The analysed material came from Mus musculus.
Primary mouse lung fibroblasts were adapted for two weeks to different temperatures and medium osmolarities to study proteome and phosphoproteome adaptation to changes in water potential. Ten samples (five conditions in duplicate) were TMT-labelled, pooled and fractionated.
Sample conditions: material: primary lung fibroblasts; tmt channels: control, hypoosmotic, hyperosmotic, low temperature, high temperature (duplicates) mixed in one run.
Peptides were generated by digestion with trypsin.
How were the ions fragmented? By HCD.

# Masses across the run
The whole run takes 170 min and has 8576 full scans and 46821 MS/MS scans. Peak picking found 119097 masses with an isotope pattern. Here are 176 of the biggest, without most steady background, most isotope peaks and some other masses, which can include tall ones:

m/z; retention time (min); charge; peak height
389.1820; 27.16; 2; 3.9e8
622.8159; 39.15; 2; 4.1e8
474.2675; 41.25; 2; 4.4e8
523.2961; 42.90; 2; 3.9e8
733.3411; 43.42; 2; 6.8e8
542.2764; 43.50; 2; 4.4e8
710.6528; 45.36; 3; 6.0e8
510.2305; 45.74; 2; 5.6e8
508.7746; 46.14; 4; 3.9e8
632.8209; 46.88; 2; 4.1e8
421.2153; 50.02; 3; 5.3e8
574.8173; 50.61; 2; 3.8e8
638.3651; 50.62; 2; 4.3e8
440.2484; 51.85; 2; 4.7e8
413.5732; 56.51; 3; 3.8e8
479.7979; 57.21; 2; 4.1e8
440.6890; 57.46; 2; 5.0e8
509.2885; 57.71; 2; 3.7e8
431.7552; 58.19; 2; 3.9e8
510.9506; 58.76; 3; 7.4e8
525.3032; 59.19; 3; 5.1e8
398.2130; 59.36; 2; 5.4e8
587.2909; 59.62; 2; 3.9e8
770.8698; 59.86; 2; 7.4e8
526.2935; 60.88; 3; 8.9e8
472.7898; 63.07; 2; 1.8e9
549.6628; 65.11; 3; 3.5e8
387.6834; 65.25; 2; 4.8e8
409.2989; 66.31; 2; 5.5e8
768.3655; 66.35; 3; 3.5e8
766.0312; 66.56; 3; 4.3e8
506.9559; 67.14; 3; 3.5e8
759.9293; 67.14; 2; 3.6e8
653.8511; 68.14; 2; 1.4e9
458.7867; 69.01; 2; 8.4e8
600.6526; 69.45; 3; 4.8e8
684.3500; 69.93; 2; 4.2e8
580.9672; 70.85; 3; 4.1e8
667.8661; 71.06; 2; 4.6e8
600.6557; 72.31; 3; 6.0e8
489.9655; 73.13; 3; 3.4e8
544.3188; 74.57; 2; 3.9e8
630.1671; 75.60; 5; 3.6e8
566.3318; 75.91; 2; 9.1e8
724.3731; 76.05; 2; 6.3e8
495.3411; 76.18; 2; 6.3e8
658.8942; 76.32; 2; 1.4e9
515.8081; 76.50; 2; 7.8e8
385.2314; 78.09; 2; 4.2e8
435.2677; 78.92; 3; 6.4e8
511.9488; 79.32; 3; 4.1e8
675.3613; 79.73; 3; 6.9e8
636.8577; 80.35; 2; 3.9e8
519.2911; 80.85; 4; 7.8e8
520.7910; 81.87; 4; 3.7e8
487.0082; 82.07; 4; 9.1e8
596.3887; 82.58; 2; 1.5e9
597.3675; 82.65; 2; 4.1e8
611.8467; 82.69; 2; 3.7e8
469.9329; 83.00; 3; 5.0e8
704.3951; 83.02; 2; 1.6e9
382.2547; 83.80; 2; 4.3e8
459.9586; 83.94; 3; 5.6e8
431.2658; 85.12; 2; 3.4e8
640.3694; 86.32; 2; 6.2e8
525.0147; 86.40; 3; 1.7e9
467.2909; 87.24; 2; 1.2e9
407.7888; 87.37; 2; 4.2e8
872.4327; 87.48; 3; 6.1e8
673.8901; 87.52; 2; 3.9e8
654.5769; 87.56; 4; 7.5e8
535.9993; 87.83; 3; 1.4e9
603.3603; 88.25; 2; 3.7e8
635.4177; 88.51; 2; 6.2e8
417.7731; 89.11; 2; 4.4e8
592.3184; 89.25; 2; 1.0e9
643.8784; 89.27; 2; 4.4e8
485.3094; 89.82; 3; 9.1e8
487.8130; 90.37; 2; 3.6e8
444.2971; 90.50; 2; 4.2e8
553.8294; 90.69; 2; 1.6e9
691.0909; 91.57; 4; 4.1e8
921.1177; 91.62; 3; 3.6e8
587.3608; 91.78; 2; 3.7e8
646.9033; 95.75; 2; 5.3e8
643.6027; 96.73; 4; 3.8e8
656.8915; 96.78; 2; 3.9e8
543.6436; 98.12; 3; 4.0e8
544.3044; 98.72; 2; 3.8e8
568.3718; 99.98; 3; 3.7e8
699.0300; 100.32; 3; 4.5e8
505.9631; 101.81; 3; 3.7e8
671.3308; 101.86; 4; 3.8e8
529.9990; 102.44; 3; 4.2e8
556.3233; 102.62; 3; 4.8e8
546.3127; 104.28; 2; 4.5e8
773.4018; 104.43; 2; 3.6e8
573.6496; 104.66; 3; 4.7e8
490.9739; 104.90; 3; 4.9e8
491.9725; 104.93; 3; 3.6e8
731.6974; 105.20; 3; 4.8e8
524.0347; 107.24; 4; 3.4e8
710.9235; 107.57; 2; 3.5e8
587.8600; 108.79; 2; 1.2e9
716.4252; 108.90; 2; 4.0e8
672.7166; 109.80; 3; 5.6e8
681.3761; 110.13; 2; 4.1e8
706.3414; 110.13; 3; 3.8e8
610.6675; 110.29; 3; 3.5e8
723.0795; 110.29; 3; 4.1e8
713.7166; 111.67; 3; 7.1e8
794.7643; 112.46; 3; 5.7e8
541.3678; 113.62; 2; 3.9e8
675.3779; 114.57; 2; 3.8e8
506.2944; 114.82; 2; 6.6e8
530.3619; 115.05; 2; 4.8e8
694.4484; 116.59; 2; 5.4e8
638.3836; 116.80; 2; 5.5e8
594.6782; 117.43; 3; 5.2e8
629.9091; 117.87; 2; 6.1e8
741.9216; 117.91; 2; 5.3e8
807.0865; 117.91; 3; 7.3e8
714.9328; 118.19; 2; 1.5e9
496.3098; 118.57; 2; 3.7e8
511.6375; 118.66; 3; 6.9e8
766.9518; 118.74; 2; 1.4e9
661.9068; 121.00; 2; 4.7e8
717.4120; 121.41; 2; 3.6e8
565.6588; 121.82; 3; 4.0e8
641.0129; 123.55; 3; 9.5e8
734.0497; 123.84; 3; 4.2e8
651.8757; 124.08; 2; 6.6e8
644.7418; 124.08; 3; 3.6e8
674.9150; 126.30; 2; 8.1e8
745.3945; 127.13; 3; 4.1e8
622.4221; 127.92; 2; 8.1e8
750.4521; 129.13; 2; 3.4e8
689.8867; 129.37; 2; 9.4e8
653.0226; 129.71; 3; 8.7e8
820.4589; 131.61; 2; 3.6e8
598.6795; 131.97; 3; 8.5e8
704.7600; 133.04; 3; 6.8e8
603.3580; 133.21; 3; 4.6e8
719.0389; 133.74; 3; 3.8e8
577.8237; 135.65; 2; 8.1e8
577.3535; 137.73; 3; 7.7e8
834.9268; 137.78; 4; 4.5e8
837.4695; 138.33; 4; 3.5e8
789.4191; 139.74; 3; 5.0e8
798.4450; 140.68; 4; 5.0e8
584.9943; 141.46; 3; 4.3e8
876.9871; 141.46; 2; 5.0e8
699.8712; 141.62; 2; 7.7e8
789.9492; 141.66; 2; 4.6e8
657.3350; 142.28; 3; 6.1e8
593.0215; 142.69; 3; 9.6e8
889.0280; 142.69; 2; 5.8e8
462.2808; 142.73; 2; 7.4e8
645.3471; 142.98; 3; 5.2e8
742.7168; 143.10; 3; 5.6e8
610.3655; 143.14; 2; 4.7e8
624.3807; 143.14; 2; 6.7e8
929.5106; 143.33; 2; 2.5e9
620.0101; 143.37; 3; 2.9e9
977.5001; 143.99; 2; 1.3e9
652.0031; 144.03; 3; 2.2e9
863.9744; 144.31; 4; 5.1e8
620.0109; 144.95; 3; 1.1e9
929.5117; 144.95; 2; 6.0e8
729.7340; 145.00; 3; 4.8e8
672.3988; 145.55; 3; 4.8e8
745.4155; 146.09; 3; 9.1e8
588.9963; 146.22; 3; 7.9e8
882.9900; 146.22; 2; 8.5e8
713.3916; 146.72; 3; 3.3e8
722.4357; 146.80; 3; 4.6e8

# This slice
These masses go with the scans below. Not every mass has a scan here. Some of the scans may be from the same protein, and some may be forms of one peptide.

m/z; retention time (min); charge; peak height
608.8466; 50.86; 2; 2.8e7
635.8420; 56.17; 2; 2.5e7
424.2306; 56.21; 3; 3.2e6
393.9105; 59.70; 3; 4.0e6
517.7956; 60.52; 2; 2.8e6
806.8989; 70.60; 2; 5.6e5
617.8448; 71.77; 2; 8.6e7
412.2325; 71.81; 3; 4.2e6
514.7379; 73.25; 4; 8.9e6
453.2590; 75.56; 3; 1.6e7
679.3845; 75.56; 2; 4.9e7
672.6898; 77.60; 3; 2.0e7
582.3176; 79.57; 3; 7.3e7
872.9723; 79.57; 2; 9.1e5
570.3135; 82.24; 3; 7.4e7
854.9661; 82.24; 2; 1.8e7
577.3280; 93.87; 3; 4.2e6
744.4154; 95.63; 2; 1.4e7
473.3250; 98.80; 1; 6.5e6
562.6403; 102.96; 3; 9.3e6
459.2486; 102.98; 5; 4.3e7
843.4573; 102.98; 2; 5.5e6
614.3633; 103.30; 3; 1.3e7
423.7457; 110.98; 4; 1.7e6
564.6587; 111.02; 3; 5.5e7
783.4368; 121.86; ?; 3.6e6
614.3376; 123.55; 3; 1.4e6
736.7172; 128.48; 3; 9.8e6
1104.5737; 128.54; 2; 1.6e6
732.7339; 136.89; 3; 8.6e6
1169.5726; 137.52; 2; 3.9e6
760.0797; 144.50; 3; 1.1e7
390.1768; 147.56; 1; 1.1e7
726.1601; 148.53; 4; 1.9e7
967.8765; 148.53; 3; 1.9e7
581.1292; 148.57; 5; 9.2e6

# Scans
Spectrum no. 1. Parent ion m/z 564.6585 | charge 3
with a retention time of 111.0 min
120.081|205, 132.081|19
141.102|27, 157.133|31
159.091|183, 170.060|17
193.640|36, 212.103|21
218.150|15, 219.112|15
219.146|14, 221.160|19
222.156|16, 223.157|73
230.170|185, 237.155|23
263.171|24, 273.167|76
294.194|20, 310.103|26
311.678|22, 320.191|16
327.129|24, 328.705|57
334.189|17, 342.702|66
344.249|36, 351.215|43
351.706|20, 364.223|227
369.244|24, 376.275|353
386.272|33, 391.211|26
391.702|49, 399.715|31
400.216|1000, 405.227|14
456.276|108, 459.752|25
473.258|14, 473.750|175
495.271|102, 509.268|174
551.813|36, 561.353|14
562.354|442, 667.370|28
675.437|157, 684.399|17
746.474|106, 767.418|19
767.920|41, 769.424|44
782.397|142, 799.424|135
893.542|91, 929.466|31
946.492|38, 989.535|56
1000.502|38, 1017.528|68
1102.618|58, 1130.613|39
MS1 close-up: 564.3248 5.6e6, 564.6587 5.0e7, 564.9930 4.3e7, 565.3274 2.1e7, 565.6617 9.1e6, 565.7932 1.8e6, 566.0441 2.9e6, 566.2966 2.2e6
Sequence: [TMT6plex]-RSPNDFALWK[TMT6plex] (99%)
Protein: Cysteine--tRNA ligase, cytoplasmic (Cars1, Q9ER72)
Interpreted peaks:
imm. F	120.081
imm. W	159.091
b1^2+	193.640
internal-PN	212.103
internal-FA	219.112
intact tag	230.170
b2^2+	237.155
y2-NH3^2+	273.167
internal-PND	327.129
b4-NH3^2+	334.189
b4^2+	342.702
y1	376.275
b1	386.272
b5-H2O^2+	391.211
b5-NH3^2+	391.702
b5^2+	400.216
b2-NH3	456.276
b6^2+	473.750
b7^2+	509.268
y2	562.354
b4-NH3	667.370
y3	675.437
b4	684.399
y4	746.474
b5-NH3	782.397
b5	799.424
y5	893.542
b6-NH3	929.466
b6	946.492
a7	989.535
b7-NH3	1000.502
b7	1017.528
a8	1102.618
b8	1130.613

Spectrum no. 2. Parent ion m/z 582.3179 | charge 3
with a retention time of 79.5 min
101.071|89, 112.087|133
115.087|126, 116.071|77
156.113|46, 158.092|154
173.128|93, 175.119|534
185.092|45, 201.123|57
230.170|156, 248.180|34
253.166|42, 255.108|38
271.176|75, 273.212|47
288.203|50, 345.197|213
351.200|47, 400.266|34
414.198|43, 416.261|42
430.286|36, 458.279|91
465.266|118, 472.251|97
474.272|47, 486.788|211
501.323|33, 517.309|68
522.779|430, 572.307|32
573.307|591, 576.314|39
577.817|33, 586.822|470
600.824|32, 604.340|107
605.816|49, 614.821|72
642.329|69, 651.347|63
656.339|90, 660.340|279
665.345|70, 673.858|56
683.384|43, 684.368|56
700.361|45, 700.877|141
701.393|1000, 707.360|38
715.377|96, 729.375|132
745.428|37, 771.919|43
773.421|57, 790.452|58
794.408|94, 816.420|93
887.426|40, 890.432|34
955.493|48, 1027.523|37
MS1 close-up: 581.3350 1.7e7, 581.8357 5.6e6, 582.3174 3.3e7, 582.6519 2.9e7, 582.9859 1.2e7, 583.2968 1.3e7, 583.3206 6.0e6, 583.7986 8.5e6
Sequence: [TMT6plex]-DIDSLRDPSTQLR (99%)
Protein: Cation-independent mannose-6-phosphate receptor (Igf2r, Q07113)
Interpreted peaks:
imm. Q	101.071
imm. R-NH3	112.087
y1-NH3	158.092
internal-SL-CO	173.128
y1	175.119
internal-PS	185.092
internal-SL	201.123
intact tag	230.170
y2-NH3	271.176
y2	288.203
b1	345.197
y6^2+	351.200
internal-PSTQ	414.198
y3	416.261
a2	430.286
b2	458.279
b6^2+	465.266
internal-DSLR	472.251
y4	517.309
b7^2+	522.779
b3	573.307
prec-H2O^3+	576.314
y10-H2O^2+	577.817
y10^2+	586.822
y5	604.340
b9-H2O^2+	605.816
b9^2+	614.821
b4-H2O	642.329
b10-H2O^2+	656.339
b4	660.340
b10^2+	665.345
y6-H2O	683.384
y6-NH3	684.368
y12^2+	700.877
y6	701.393
b11^2+	729.375
a5	745.428
b5	773.421
y7	816.420
y8-NH3	955.493
b7-NH3	1027.523

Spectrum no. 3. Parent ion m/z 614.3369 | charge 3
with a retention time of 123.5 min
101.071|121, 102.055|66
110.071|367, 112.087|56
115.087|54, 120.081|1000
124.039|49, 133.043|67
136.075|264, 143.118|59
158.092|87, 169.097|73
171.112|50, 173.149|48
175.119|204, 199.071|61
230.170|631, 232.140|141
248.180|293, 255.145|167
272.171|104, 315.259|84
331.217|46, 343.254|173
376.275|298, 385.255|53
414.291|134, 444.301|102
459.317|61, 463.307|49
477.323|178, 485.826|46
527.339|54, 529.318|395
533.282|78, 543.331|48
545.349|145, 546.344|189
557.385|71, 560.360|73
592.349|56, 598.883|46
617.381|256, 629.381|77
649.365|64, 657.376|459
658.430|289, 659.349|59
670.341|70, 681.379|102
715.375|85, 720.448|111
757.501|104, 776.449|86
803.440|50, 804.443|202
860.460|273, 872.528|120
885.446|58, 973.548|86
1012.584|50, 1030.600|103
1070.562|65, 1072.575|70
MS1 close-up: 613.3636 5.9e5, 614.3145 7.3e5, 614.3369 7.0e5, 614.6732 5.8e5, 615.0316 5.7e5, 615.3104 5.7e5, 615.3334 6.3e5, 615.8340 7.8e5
Sequence: [TMT6plex]-IADQFLGAM[Oxidation]YTLPR (90%)
Protein: Lysine-specific histone demethylase 1A (Kdm1a, Q6ZQ88)
Interpreted peaks:
imm. Q	101.071
imm. R-NH3	112.087
imm. F	120.081
imm. Y	136.075
y1-NH3	158.092
y1	175.119
intact tag	230.170
y2-NH3	255.145
y2	272.171
a1	315.259
b1	343.254
y3	385.255
b2	414.291
b3	529.318
a4	629.381
y5	649.365
b4	657.376
a5	776.449
y7-CH4SO	803.440
b5	804.443
y8-CH4SO	860.460
y9-CH4SO	973.548

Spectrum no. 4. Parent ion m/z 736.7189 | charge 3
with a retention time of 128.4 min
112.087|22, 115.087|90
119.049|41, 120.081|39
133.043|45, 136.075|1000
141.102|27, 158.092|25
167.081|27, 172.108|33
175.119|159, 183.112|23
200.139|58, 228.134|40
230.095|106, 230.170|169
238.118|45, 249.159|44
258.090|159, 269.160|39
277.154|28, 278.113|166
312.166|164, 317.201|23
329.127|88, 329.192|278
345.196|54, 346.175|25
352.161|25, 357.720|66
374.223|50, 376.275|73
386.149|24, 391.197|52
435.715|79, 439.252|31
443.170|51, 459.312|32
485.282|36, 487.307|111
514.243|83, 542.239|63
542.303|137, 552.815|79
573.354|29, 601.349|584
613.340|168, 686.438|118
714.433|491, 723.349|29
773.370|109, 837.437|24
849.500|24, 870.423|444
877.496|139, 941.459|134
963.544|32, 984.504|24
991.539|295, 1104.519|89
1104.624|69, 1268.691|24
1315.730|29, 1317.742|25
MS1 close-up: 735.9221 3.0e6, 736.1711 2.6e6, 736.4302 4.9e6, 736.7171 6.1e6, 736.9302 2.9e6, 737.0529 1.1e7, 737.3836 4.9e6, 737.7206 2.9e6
Sequence: [TMT6plex]-SGLNIYNLYAPC[Carbamidomethyl]AGGVPGR (99%)
Protein: Lysosomal protective protein (Ctsa, P16675)
Interpreted peaks:
imm. R-NH3	112.087
imm. C(cam)	133.043
imm. Y	136.075
y1-NH3	158.092
y1	175.119
internal-LN-CO	200.139
internal-LN	228.134
internal-PC[Carbamidomethyl]-CO	230.095
intact tag	230.170
internal-IY-CO	249.159
internal-PC[Carbamidomethyl]	258.090
internal-IY	277.154
internal-YN	278.113
y3-NH3	312.166
b1	317.201
internal-APC[Carbamidomethyl]	329.127
y3	329.192
b2	374.223
internal-PC[Carbamidomethyl]AG	386.149
internal-NIY	391.197
y9^2+	435.715
internal-PC[Carbamidomethyl]AGG	443.170
a3	459.312
y5	485.282
b3	487.307
internal-PC[Carbamidomethyl]AGGV	542.239
y6	542.303
a4	573.354
b4	601.349
y7	613.340
a5	686.438
b5	714.433
y8	773.370
a6	849.500
y9	870.423
b6	877.496
y10	941.459
a7	963.544
b7	991.539
y11	1104.519
b8	1104.624

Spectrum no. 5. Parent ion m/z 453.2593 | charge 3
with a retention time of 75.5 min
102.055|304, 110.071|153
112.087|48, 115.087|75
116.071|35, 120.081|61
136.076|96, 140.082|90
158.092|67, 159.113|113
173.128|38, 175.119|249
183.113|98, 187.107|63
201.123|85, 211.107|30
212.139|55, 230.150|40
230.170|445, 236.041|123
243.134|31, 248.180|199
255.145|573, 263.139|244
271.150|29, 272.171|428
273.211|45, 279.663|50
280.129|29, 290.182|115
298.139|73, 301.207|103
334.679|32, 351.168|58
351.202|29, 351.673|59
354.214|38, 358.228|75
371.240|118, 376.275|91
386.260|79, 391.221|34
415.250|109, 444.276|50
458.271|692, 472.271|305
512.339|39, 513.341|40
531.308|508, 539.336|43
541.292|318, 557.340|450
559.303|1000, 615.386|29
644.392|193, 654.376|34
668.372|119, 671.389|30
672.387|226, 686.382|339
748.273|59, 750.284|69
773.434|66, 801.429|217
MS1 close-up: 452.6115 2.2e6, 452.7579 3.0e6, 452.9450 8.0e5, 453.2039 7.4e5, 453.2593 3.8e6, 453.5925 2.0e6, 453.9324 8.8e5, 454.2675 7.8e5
Sequence: [TMT6plex]-AGGGSIEVSVPR (99%)
Protein: Far upstream element (FUSE) binding protein 3 (Fubp3, Q3TIX6)
Interpreted peaks:
imm. E	102.055
imm. R-NH3	112.087
y1-NH3	158.092
internal-VS-CO	159.113
internal-SI-CO	173.128
y1	175.119
internal-SI-H2O	183.113
internal-VS	187.107
internal-SI	201.123
intact tag	230.170
internal-IE	243.134
y2-NH3	255.145
y2	272.171
a1	273.211
b1	301.207
y3-NH3	354.214
b2	358.228
y3	371.240
b3	415.250
a4	444.276
y4	458.271
b4	472.271
a5	531.308
b5-H2O	541.292
y5	557.340
b5	559.303
a6	644.392
b6-H2O	654.376
y6-H2O	668.372
b6	672.387
y6	686.382
a7	773.434
b7	801.429

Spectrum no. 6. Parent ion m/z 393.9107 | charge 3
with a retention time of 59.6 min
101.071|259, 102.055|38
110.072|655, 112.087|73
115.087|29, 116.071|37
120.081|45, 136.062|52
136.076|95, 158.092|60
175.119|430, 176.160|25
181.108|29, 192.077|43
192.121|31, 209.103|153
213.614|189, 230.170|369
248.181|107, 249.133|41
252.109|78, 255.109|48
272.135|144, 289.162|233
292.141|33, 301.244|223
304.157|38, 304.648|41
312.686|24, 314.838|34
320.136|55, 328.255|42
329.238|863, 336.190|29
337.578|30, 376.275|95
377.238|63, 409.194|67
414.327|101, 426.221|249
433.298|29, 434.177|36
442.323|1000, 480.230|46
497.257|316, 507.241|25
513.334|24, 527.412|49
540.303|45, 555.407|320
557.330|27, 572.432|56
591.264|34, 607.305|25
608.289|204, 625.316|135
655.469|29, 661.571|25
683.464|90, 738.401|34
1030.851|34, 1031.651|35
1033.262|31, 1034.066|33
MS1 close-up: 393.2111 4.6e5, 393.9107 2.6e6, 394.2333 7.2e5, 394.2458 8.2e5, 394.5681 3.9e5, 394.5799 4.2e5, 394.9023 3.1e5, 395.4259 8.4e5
Sequence: [TMT6plex]-VLLQAHNR (99%)
Protein: Solute carrier family 25 member 16 (Slc25a16, Q8C0K5)
Interpreted peaks:
imm. Q	101.071
imm. H	110.072
imm. R-NH3	112.087
y1-NH3	158.092
y1	175.119
internal-AH-CO	181.108
internal-AH	209.103
y3^2+	213.614
intact tag	230.170
y4^2+	249.133
internal-HN	252.109
y2-NH3	272.135
y2	289.162
a1	301.244
y5-NH3^2+	304.648
b1	329.238
y3-NH3	409.194
a2	414.327
y3	426.221
b2	442.323
y4-NH3	480.230
y4	497.257
a3	527.412
b3	555.407
y5-NH3	608.289
y5	625.316
a4	655.469
b4	683.464
y6	738.401

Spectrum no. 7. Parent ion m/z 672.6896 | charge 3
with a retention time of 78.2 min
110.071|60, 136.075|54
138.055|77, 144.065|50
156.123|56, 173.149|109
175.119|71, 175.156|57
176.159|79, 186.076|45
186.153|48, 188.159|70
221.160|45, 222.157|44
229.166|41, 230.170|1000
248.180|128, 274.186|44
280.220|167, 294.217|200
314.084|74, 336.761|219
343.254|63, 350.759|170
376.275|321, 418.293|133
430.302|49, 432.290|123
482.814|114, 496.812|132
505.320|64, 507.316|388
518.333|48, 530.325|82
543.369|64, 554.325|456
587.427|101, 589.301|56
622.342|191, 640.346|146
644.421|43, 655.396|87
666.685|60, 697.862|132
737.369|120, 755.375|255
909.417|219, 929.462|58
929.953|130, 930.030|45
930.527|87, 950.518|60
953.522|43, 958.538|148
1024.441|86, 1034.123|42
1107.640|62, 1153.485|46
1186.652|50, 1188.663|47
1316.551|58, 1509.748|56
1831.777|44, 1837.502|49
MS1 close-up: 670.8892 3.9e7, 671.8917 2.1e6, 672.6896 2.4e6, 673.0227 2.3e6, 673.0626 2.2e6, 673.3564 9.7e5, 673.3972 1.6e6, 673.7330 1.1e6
Sequence: [TMT6plex]-K[TMT6plex]IYEDGDDDMK[TMT6plex] (99%)
Protein: Calcyclin-binding protein (Cacybp, Q9CXW3)
Interpreted peaks:
imm. Y	136.075
intact tag	230.170
b1^2+	294.217
b2^2+	350.759
y1	376.275
b3^2+	432.290
b4^2+	496.812
y2	507.316
b5^2+	554.325
b1	587.427
y3	622.342
b7^2+	640.346
prec-H2O^3+	666.685
b8^2+	697.862
y4	737.369
b9^2+	755.375
y6	909.417
y7	1024.441
b5	1107.640
y8	1153.485
y9	1316.551
b9	1509.748

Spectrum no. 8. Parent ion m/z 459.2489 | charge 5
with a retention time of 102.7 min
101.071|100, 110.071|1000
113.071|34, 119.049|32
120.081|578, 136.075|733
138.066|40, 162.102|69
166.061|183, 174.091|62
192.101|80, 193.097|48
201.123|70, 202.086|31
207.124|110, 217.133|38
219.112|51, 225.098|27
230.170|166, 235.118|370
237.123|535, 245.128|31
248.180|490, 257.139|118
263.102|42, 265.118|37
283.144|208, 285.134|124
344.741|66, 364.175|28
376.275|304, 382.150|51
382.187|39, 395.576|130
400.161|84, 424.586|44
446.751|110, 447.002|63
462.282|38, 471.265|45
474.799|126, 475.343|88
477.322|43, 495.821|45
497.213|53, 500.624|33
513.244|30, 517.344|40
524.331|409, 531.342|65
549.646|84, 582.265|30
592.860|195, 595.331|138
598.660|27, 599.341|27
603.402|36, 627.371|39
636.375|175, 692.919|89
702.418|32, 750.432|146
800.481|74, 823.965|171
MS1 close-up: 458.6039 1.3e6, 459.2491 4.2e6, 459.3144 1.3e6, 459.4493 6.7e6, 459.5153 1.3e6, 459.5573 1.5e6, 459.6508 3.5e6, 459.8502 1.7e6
Sequence: no reliable match

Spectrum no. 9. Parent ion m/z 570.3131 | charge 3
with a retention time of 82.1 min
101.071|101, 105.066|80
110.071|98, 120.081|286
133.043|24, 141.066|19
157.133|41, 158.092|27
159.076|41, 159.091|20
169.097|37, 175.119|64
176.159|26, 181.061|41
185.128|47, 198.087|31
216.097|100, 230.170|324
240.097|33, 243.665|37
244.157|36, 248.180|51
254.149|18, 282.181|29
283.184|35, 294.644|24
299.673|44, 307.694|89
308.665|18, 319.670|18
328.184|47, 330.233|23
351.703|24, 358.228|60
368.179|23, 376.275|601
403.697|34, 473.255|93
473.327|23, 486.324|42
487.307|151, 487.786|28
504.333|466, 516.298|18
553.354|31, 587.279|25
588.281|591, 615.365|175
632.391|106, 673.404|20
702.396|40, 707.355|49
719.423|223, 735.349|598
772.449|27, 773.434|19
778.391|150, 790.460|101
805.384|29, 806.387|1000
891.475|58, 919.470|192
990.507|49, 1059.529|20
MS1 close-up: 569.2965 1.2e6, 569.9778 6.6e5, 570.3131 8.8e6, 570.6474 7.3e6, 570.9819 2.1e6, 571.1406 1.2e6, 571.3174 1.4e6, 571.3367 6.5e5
Sequence: [TMT6plex]-QDDFALASQQK[TMT6plex] (99%)
Protein: 3-ketoacyl-CoA thiolase A, peroxisomal (Acaa1a, Q921H8)
Interpreted peaks:
imm. Q	101.071
imm. F	120.081
internal-AS-H2O	141.066
internal-AL-CO	157.133
internal-AS	159.076
internal-AL	185.128
internal-SQ-H2O	198.087
internal-SQ	216.097
intact tag	230.170
y2-NH3^2+	244.157
a1	330.233
y4-NH3^2+	351.703
b1	358.228
y1	376.275
b2	473.255
y2-H2O	486.324
y2-NH3	487.307
y2	504.333
b3	588.281
y3-NH3	615.365
y3	632.391
y4-NH3	702.396
a4	707.355
y4	719.423
b4	735.349
y5-H2O	772.449
y5-NH3	773.434
a5	778.391
y5	790.460
b5	806.387
a6	891.475
b6	919.470
b7	990.507
b8-H2O	1059.529

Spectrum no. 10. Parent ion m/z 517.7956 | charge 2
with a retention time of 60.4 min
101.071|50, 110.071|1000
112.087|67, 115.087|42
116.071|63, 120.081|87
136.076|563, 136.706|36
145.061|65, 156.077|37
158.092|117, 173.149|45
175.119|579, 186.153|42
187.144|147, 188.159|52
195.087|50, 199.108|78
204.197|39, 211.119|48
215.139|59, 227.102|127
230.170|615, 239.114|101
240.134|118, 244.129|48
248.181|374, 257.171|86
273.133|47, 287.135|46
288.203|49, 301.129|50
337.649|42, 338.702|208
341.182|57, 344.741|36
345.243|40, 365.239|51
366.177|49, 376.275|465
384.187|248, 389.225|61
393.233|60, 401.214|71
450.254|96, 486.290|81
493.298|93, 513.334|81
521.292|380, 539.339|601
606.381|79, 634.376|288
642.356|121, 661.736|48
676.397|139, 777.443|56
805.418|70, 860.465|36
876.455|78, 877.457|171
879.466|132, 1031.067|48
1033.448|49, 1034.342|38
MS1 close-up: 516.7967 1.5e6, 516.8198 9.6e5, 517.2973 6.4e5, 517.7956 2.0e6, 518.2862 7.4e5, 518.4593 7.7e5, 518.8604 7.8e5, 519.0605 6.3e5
Sequence: [TMT6plex]-YGALPER (45%); alternatively something unlisted (55%)
Protein: ER degradation-enhancing alpha-mannosidase-like protein 1 (Edem1, Q925U4), if the peptide is right
Interpreted peaks:
imm. R-NH3	112.087
imm. Y	136.076
y1-NH3	158.092
y1	175.119
intact tag	230.170
y2-NH3	287.135
a1	365.239
y3-NH3	384.187
b1	393.233
y3	401.214
b2	450.254
a3	493.298
b3	521.292
a4	606.381
b4	634.376
y6	642.356
b6	860.465

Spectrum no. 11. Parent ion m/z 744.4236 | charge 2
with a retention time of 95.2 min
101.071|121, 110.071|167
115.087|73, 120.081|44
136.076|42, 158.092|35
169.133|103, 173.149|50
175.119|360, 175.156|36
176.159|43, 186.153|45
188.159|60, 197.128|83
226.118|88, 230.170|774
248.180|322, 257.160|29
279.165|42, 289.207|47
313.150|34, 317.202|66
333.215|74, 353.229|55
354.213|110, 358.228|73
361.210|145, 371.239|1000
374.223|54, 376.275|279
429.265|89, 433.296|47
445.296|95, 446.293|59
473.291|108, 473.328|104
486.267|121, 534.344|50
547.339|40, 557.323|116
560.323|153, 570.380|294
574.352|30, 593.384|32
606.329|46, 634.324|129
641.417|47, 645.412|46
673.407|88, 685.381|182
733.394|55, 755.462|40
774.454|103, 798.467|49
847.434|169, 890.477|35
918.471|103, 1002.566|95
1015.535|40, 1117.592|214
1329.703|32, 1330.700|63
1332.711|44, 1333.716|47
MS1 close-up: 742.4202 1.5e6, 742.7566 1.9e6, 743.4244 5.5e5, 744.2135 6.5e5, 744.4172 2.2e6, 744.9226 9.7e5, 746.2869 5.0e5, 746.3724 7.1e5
Sequence: [TMT6plex]-MLC[Carbamidomethyl]VNAPPK[TMT6plex] (95%)
Protein: Protein FAM98A (Fam98a, Q3TJZ6)
Interpreted peaks:
intact tag	230.170
a1	333.215
b1	361.210
y1	376.275
y2	473.328
y3	570.380
a3	606.329
b3	634.324
y4	641.417
b4	733.394
y5	755.462
b5	847.434
a6	890.477
b6	918.471
Looks chimeric with: [TMT6plex]-SGVSITIDDPVR/2 at m/z 744.42, with y1 175.119, y3 371.239, b2 374.223, b3 473.291, y4 486.267, b4 560.323, b5 673.407, b6 774.454, b8 1002.566, y9 1015.535, b9 1117.592

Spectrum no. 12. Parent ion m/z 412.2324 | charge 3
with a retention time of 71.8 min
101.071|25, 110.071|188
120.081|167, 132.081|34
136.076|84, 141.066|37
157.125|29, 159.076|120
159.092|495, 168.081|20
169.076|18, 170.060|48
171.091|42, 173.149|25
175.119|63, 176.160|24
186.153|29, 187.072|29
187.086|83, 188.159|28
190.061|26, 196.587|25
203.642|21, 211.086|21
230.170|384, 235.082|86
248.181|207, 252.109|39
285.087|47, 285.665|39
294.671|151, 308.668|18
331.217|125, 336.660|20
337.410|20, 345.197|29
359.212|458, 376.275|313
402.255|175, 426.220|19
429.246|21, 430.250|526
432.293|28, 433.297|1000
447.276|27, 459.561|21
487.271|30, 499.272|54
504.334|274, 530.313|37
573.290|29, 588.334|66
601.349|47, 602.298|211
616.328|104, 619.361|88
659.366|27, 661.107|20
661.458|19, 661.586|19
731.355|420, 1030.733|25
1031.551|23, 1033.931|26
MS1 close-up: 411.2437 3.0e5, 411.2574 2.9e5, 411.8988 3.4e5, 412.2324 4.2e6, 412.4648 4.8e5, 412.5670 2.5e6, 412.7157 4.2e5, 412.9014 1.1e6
Sequence: [TMT6plex]-EAWDAGK[TMT6plex] (99%)
Protein: Acetyl-CoA acetyltransferase, mitochondrial (Acat1, Q8QZT1)
Interpreted peaks:
internal-DA-CO	159.076
imm. W	159.092
internal-DA	187.072
intact tag	230.170
a1	331.217
b1	359.212
y1	376.275
a2	402.255
b2	430.250
y2	433.297
y3	504.334
a3	588.334
y4-H2O	601.349
b3	616.328
y4	619.361
b4	731.355

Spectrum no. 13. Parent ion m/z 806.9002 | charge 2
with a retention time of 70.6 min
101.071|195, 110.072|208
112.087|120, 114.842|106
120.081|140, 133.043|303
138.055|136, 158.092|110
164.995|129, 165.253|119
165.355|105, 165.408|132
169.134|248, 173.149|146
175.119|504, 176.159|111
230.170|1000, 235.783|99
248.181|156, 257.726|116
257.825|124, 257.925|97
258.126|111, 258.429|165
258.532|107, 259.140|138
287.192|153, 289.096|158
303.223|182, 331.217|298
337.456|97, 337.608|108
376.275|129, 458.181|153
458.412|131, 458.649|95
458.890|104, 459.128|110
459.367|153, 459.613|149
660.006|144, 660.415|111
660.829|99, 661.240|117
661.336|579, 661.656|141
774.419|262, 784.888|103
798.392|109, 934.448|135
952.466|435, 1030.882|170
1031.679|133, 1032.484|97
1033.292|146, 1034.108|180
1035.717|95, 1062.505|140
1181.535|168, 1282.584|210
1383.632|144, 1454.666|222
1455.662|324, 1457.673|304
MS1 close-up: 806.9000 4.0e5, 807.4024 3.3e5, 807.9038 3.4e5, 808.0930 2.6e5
Sequence: [TMT6plex]-TTGGDIC[Carbamidomethyl]QQFTR (99%)
Protein: Peptide chain release factor 1, mitochondrial (Mtrf1, Q8K126)
Interpreted peaks:
imm. Q	101.071
imm. R-NH3	112.087
imm. F	120.081
imm. C(cam)	133.043
y1-NH3	158.092
y1	175.119
intact tag	230.170
y2-NH3	259.140
a1	303.223
b1	331.217
b5	661.336
b6	774.419
prec-NH3^2+	798.392
b7	934.448
y7	952.466
b8	1062.505
y10	1181.535
y11	1282.584

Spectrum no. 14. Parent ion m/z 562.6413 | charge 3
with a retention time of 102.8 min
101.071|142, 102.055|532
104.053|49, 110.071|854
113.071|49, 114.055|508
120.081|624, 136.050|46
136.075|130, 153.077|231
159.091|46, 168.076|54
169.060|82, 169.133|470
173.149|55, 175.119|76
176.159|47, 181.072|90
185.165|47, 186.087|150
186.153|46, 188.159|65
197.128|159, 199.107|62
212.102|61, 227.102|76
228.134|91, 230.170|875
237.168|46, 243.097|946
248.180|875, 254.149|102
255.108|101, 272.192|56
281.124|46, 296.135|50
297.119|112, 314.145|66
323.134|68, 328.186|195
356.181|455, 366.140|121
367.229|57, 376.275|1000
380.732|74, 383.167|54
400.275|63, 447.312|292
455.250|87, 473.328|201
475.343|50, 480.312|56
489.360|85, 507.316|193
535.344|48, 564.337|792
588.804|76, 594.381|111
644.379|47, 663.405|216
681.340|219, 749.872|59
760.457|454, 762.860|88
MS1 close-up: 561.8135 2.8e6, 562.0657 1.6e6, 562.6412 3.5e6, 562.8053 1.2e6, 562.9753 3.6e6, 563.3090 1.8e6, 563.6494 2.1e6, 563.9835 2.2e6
Sequence: [Acetyl]-AELVQGQSAPVGMK[TMT6plex] (99%)
Protein: Far upstream element (FUSE) binding protein 3 (Fubp3, Q3TIX6)
Interpreted peaks:
imm. Q	101.071
imm. E	102.055
imm. M	104.053
b1	114.055
intact tag	230.170
b2	243.097
internal-PVG	254.149
internal-QGQ	314.145
a3	328.186
b3	356.181
y1	376.275
y5^2+	380.732
b4	455.250
y2	507.316
y3	564.337
y4	663.405
y5	760.457

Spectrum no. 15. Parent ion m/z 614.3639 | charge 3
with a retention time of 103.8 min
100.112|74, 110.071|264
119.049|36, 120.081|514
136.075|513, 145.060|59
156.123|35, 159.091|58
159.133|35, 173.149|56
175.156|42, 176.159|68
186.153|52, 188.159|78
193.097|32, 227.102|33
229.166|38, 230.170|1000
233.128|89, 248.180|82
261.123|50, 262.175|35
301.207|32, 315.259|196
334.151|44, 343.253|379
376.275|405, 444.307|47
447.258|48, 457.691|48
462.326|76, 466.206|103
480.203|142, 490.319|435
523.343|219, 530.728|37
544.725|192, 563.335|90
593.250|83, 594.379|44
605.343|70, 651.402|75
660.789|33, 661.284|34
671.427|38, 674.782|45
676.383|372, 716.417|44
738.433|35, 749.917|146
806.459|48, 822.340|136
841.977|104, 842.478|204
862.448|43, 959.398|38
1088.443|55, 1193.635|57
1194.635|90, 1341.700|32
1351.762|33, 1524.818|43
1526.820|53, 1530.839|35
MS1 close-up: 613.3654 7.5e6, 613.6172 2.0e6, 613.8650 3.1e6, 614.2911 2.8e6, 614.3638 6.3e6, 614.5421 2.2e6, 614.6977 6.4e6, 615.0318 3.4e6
Sequence: [TMT6plex]-LFPEYK[TMT6plex]DNK[TMT6plex] (99%)
Protein: Lysosomal protective protein (Ctsa, P16675)
Interpreted peaks:
imm. F	120.081
imm. Y	136.075
internal-PE	227.102
intact tag	230.170
a1	315.259
b1	343.253
y1	376.275
a2	462.326
b2	490.319
y5^2+	563.335
y3	605.343
b7^2+	676.383
b4	716.417
y8^2+	749.917
internal-PEYK[TMT6plex]D	862.448
b7	1351.762

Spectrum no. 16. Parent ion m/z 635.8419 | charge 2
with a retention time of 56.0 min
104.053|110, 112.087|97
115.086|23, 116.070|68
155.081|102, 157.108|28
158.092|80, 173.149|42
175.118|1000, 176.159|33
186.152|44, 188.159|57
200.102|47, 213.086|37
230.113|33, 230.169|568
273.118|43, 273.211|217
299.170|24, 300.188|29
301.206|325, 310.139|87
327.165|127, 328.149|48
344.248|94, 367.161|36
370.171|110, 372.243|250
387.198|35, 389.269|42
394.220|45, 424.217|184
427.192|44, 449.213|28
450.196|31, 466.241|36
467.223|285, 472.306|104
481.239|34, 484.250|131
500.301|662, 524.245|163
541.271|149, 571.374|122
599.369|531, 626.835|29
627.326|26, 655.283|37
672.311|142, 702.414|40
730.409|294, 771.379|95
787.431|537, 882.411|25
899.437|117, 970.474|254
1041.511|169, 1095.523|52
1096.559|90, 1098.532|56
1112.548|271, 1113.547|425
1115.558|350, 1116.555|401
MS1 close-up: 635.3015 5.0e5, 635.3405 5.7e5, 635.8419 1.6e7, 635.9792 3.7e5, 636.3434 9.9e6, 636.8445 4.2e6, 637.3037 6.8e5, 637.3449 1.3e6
Sequence: [TMT6plex]-AAQVMGPPDR (99%)
Protein: Far upstream element (FUSE) binding protein 3 (Fubp3, Q3TIX6)
Interpreted peaks:
imm. M	104.053
imm. R-NH3	112.087
internal-GP	155.081
y1-H2O	157.108
y1-NH3	158.092
y1	175.118
internal-AQ	200.102
internal-PD	213.086
intact tag	230.169
y2-NH3	273.118
a1	273.211
internal-AQV	299.170
b1	301.206
internal-PPD	310.139
y6-NH3^2+	328.149
a2	344.248
internal-GPPD	367.161
y3-NH3	370.171
b2	372.243
y3	387.198
y4-H2O	466.241
y4-NH3	467.223
a3	472.306
y4	484.250
b3	500.301
y5-NH3	524.245
y5	541.271
a4	571.374
b4	599.369
prec-H2O^2+	626.835
prec-NH3^2+	627.326
y6-NH3	655.283
y6	672.311
a5	702.414
b5	730.409
y7	771.379
b6	787.431
y8-NH3	882.411
y8	899.437
y9	970.474
b9	1096.559

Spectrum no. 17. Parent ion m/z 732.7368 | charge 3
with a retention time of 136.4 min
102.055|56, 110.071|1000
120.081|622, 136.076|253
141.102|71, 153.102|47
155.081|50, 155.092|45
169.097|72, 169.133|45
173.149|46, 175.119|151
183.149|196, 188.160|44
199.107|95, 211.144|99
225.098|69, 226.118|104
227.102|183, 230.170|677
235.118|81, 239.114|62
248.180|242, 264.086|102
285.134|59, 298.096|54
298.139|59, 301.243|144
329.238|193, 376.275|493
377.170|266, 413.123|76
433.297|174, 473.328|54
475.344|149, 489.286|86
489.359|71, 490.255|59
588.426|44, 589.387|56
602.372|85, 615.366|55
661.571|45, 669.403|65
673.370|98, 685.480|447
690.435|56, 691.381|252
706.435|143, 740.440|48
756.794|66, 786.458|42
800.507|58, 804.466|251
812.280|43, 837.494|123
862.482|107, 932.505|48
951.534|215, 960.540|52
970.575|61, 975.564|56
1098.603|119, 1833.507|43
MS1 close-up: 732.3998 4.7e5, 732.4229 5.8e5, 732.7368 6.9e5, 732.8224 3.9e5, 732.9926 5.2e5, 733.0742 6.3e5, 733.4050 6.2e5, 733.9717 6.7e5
Sequence: [TMT6plex]-SVSSTIFFHC[Carbamidomethyl]DPLVK[TMT6plex] via the M+1 peak (98%)
Protein: Cation-independent mannose-6-phosphate receptor (Igf2r, Q07113)
Interpreted peaks:
imm. H	110.071
imm. F	120.081
internal-PL-CO	183.149
internal-PL	211.144
intact tag	230.170
internal-FH	285.134
internal-HC[Carbamidomethyl]	298.096
y1	376.275
internal-HC[Carbamidomethyl]D	413.123
y2	475.344
y3	588.426
b5-H2O	673.370
y4	685.480
b5	691.381
b6-H2O	786.458
y5	800.507
b6	804.466
b7	951.534
y6	960.540
b8	1098.603

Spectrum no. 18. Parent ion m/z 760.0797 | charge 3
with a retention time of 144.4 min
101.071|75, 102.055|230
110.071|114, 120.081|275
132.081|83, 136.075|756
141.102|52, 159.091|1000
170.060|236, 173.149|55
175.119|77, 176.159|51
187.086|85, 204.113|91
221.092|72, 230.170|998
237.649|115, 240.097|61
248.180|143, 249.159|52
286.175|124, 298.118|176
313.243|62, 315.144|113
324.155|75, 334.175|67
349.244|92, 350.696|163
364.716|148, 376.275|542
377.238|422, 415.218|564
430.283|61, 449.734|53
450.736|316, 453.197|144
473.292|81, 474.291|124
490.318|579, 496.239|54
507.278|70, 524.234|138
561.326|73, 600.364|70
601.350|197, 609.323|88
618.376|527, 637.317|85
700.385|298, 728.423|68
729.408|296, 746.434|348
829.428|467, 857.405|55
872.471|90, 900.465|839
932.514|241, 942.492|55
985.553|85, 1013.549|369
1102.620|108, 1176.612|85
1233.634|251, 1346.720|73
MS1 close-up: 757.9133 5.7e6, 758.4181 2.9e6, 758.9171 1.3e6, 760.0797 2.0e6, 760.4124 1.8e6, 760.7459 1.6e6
Sequence: [TMT6plex]-FPPEEALYGLWQQNK[TMT6plex] (99%)
Protein: Carboxypeptidase Z (Cpz, Q8R4V4)
Interpreted peaks:
imm. Q	101.071
imm. E	102.055
imm. F	120.081
imm. Y	136.075
imm. W	159.091
internal-YG	221.092
intact tag	230.170
internal-WQ	315.144
internal-PPE	324.155
internal-LYG	334.175
a1	349.244
y1	376.275
b1	377.238
internal-PPEE	453.197
y2-NH3	473.292
b2	474.291
y2	490.318
internal-PPEEA	524.234
y3-H2O	600.364
y3-NH3	601.350
y3	618.376
internal-PPEEAL	637.317
b4	700.385
y4-H2O	728.423
y4-NH3	729.408
y4	746.434
b5	829.428
a6	872.471
b6	900.465
y5	932.514
y14-H2O^2+	942.492
a7	985.553
b7	1013.549
y7	1102.620
b8	1176.612
b9	1233.634
b10	1346.720

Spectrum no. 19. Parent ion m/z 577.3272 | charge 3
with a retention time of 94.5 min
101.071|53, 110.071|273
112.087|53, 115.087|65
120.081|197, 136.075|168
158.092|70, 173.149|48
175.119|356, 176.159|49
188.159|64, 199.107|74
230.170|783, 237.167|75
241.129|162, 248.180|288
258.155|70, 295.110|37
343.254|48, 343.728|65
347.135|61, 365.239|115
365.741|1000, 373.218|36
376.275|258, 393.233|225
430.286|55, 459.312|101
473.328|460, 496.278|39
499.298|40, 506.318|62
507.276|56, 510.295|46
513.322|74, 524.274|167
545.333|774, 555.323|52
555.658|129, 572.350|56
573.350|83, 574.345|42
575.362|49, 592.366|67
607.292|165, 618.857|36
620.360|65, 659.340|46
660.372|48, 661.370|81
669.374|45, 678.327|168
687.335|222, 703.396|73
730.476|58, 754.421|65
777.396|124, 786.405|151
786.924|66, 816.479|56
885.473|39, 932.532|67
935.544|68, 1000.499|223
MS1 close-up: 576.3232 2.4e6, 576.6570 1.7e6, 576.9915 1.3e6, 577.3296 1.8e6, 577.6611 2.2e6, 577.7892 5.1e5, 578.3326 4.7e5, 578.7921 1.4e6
Sequence: [TMT6plex]-YMYVVDTRPK[TMT6plex] (99%)
Protein: Phosphatidylinositol-3,5-bisphosphate 3-phosphatase MTMR6 (Mtmr6, Q8VE11)
Interpreted peaks:
imm. R-NH3	112.087
imm. Y	136.075
intact tag	230.170
y2^2+	237.167
a1	365.239
y4^2+	365.741
y1	376.275
b1	393.233
y2	473.328
a2	496.278
y7-H2O^2+	513.322
b2	524.274
a3	659.340
y9-H2O^2+	660.372
y9^2+	669.374
b3	687.335
y4	730.476
b4	786.405
b5	885.473
b6	1000.499

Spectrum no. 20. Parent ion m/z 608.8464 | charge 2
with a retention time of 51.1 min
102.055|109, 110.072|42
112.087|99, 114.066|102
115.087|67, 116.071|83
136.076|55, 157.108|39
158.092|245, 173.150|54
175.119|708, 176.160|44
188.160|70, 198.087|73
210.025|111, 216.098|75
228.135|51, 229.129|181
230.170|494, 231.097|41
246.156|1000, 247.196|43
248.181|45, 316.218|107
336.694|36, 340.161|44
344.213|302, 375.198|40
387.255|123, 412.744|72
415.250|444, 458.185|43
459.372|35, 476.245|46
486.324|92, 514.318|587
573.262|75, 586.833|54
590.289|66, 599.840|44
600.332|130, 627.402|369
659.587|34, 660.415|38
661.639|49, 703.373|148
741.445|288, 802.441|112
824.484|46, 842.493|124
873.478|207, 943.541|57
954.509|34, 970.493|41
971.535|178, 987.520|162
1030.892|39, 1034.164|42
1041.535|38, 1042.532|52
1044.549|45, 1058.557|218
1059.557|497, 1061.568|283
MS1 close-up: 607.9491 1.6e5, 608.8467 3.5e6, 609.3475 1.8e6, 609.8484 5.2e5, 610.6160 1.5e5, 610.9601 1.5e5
Sequence: [TMT6plex]-NAVLNTEAR (99%)
Protein: BOS complex subunit NCLN (Ncln, Q8VCM8)
Interpreted peaks:
imm. E	102.055
imm. R-NH3	112.087
y1-H2O	157.108
y1-NH3	158.092
y1	175.119
internal-NT-H2O	198.087
internal-NT	216.098
internal-LN	228.135
y2-NH3	229.129
intact tag	230.170
internal-TE	231.097
y2	246.156
a1	316.218
b1	344.213
y3	375.198
a2	387.255
b2	415.250
y4	476.245
a3	486.324
b3	514.318
y5-NH3	573.262
y5	590.289
prec-H2O^2+	599.840
prec-NH3^2+	600.332
b4	627.402
y6	703.373
b5	741.445
y7	802.441
b6-H2O	824.484
b6	842.493
y8	873.478
a7	943.541
b7-NH3	954.509
b7	971.535

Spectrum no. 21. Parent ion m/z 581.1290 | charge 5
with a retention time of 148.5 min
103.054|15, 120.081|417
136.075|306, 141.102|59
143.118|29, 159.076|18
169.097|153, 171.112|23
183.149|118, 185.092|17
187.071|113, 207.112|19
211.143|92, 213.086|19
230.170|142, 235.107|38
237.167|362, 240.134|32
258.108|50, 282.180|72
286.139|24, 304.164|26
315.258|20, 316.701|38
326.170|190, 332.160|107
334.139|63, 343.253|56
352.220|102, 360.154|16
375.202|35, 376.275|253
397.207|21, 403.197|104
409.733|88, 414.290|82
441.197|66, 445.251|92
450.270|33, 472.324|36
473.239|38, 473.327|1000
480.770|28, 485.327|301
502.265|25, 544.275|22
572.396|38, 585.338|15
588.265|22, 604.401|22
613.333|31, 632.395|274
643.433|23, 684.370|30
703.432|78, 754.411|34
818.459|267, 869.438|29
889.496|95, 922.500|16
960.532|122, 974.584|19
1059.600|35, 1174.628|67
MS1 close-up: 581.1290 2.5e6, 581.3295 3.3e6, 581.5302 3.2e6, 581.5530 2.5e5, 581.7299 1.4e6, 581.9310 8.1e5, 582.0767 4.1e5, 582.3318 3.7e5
Sequence: [TMT6plex]-IAAFADAAVDPIDFPLAPAYAVPK[TMT6plex] (99%)
Protein: Acetyl-CoA acetyltransferase, mitochondrial (Acat1, Q8QZT1)
Interpreted peaks:
imm. F	120.081
imm. Y	136.075
internal-AP-CO	141.102
internal-AV-CO	143.118
internal-AD-CO	159.076
internal-AP	169.097
internal-AV	171.112
internal-PI-CO	183.149
internal-DP-CO	185.092
internal-AD	187.071
internal-AY-CO	207.112
internal-PI	211.143
internal-DP	213.086
intact tag	230.170
internal-AY	235.107
y2^2+	237.167
internal-APA	240.134
internal-ADA	258.108
internal-PLA	282.180
internal-AVD	286.139
a1	315.258
internal-DPI	326.170
internal-PAY	332.160
internal-FAD	334.139
b1	343.253
internal-DFP	360.154
y1	376.275
internal-APAY	403.197
b2	414.290
internal-DPID	441.197
internal-PLAPA	450.270
internal-PIDF	473.239
y2	473.327
b3	485.327
internal-PAYAV	502.265
y3	572.396
a4	604.401
internal-PLAPAY	613.333
b4	632.395
y4	643.433
b5	703.432
b6	818.459
b7	889.496
b8	960.532
y7	974.584
b9	1059.600
b10	1174.628

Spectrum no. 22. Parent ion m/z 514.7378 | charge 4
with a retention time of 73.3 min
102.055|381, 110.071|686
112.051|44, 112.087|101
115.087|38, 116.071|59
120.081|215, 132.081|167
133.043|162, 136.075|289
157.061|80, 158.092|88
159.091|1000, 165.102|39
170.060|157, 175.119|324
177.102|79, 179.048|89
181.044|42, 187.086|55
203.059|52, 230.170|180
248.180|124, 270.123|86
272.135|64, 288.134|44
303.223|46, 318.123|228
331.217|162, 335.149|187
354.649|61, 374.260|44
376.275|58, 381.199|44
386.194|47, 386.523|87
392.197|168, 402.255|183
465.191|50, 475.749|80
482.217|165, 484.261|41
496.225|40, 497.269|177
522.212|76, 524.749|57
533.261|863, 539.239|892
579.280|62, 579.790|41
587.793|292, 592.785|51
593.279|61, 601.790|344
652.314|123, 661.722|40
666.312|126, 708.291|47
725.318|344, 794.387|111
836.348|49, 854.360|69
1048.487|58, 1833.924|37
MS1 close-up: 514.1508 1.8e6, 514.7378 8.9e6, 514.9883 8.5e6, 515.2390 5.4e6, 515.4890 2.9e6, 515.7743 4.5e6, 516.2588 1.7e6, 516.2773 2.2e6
Sequence: [TMT6plex]-TANYDRDHEWGFC[Carbamidomethyl]R (99%)
Protein: Cation-independent mannose-6-phosphate receptor (Igf2r, Q07113)
Interpreted peaks:
imm. E	102.055
imm. H	110.071
imm. R-NH3	112.087
imm. F	120.081
imm. C(cam)	133.043
imm. Y	136.075
y1-NH3	158.092
imm. W	159.091
y1	175.119
intact tag	230.170
y4^2+	270.123
internal-DR	272.135
a1	303.223
y2-NH3	318.123
b1	331.217
y2	335.149
y5-NH3^2+	354.649
a2	374.260
b2	402.255
y3-NH3	465.191
b6^2+	475.749
y3	482.217
y4-NH3	522.212
b7-NH3^2+	524.749
b7^2+	533.261
y4	539.239
b8-H2O^2+	592.785
b8-NH3^2+	593.279
b8^2+	601.790
b9^2+	666.312
y5-NH3	708.291
y5	725.318
b5	794.387
y6-H2O	836.348
y6	854.360
b7-NH3	1048.487

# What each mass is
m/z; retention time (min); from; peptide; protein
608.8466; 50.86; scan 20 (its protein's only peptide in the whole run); [TMT6plex]-NAVLNTEAR; Ncln (rests on one peptide)
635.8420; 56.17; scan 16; [TMT6plex]-AAQVMGPPDR; Fubp3
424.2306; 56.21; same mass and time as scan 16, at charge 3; [TMT6plex]-AAQVMGPPDR; Fubp3
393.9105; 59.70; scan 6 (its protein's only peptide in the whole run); [TMT6plex]-VLLQAHNR; Slc25a16 (rests on one peptide)
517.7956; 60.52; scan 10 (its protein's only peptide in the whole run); [TMT6plex]-YGALPER (only a guess); Edem1, if the peptide is right (rests on one peptide)
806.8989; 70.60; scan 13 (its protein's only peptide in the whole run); [TMT6plex]-TTGGDIC[Carbamidomethyl]QQFTR; Mtrf1 (rests on one peptide)
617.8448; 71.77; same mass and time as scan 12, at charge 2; [TMT6plex]-EAWDAGK[TMT6plex]; Acat1
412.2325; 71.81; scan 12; [TMT6plex]-EAWDAGK[TMT6plex]; Acat1
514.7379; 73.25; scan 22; [TMT6plex]-TANYDRDHEWGFC[Carbamidomethyl]R; Igf2r
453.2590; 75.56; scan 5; [TMT6plex]-AGGGSIEVSVPR; Fubp3
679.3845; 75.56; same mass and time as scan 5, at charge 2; [TMT6plex]-AGGGSIEVSVPR; Fubp3
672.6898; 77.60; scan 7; [TMT6plex]-K[TMT6plex]IYEDGDDDMK[TMT6plex]; Cacybp
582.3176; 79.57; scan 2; [TMT6plex]-DIDSLRDPSTQLR; Igf2r
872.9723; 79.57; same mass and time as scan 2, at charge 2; [TMT6plex]-DIDSLRDPSTQLR; Igf2r
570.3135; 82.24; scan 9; [TMT6plex]-QDDFALASQQK[TMT6plex]; Acaa1a
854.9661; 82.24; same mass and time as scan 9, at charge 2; [TMT6plex]-QDDFALASQQK[TMT6plex]; Acaa1a
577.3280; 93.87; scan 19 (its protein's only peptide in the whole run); [TMT6plex]-YMYVVDTRPK[TMT6plex]; Mtmr6 (rests on one peptide)
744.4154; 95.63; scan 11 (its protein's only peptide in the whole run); [TMT6plex]-MLC[Carbamidomethyl]VNAPPK[TMT6plex]; Fam98a (rests on one peptide)
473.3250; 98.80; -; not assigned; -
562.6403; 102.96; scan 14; [Acetyl]-AELVQGQSAPVGMK[TMT6plex]; Fubp3
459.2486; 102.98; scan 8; not assigned; -
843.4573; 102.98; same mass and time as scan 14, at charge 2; [Acetyl]-AELVQGQSAPVGMK[TMT6plex]; Fubp3
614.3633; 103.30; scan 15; [TMT6plex]-LFPEYK[TMT6plex]DNK[TMT6plex]; Ctsa
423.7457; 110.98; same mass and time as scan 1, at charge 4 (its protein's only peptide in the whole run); [TMT6plex]-RSPNDFALWK[TMT6plex]; Cars1 (rests on one peptide)
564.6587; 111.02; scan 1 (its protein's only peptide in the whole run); [TMT6plex]-RSPNDFALWK[TMT6plex]; Cars1 (rests on one peptide)
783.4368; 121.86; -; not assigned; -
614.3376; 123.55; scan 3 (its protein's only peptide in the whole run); [TMT6plex]-IADQFLGAM[Oxidation]YTLPR; Kdm1a (rests on one peptide)
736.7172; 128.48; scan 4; [TMT6plex]-SGLNIYNLYAPC[Carbamidomethyl]AGGVPGR; Ctsa
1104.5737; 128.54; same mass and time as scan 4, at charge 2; [TMT6plex]-SGLNIYNLYAPC[Carbamidomethyl]AGGVPGR; Ctsa
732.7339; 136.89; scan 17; [TMT6plex]-SVSSTIFFHC[Carbamidomethyl]DPLVK[TMT6plex] via the M+1 peak; Igf2r
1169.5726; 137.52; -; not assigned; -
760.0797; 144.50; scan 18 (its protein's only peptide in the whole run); [TMT6plex]-FPPEEALYGLWQQNK[TMT6plex]; Cpz (rests on one peptide)
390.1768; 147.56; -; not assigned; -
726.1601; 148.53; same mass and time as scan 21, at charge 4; [TMT6plex]-IAAFADAAVDPIDFPLAPAYAVPK[TMT6plex]; Acat1
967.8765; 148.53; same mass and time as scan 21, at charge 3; [TMT6plex]-IAAFADAAVDPIDFPLAPAYAVPK[TMT6plex]; Acat1
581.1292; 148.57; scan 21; [TMT6plex]-IAAFADAAVDPIDFPLAPAYAVPK[TMT6plex]; Acat1

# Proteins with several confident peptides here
- Scans 2, 17 and 22: 3 peptides of Cation-independent mannose-6-phosphate receptor (Igf2r, Q07113). These scans cover residues 209-221, 1923-1936 and 2232-2246 of its 2483 residues.
- Scans 4 and 15: 2 peptides of Lysosomal protective protein (Ctsa, P16675). These scans cover residues 158-166 and 265-283 of its 474 residues.
- Scans 5, 14 and 16: 3 peptides of Far upstream element (FUSE) binding protein 3 (Fubp3, Q3TIX6). These scans cover residues 2-15, 251-262 and 300-309 of its 575 residues.
- Scans 12 and 21: 2 peptides of Acetyl-CoA acetyltransferase, mitochondrial (Acat1, Q8QZT1). These scans cover residues 221-227 and 309-332 of its 424 residues.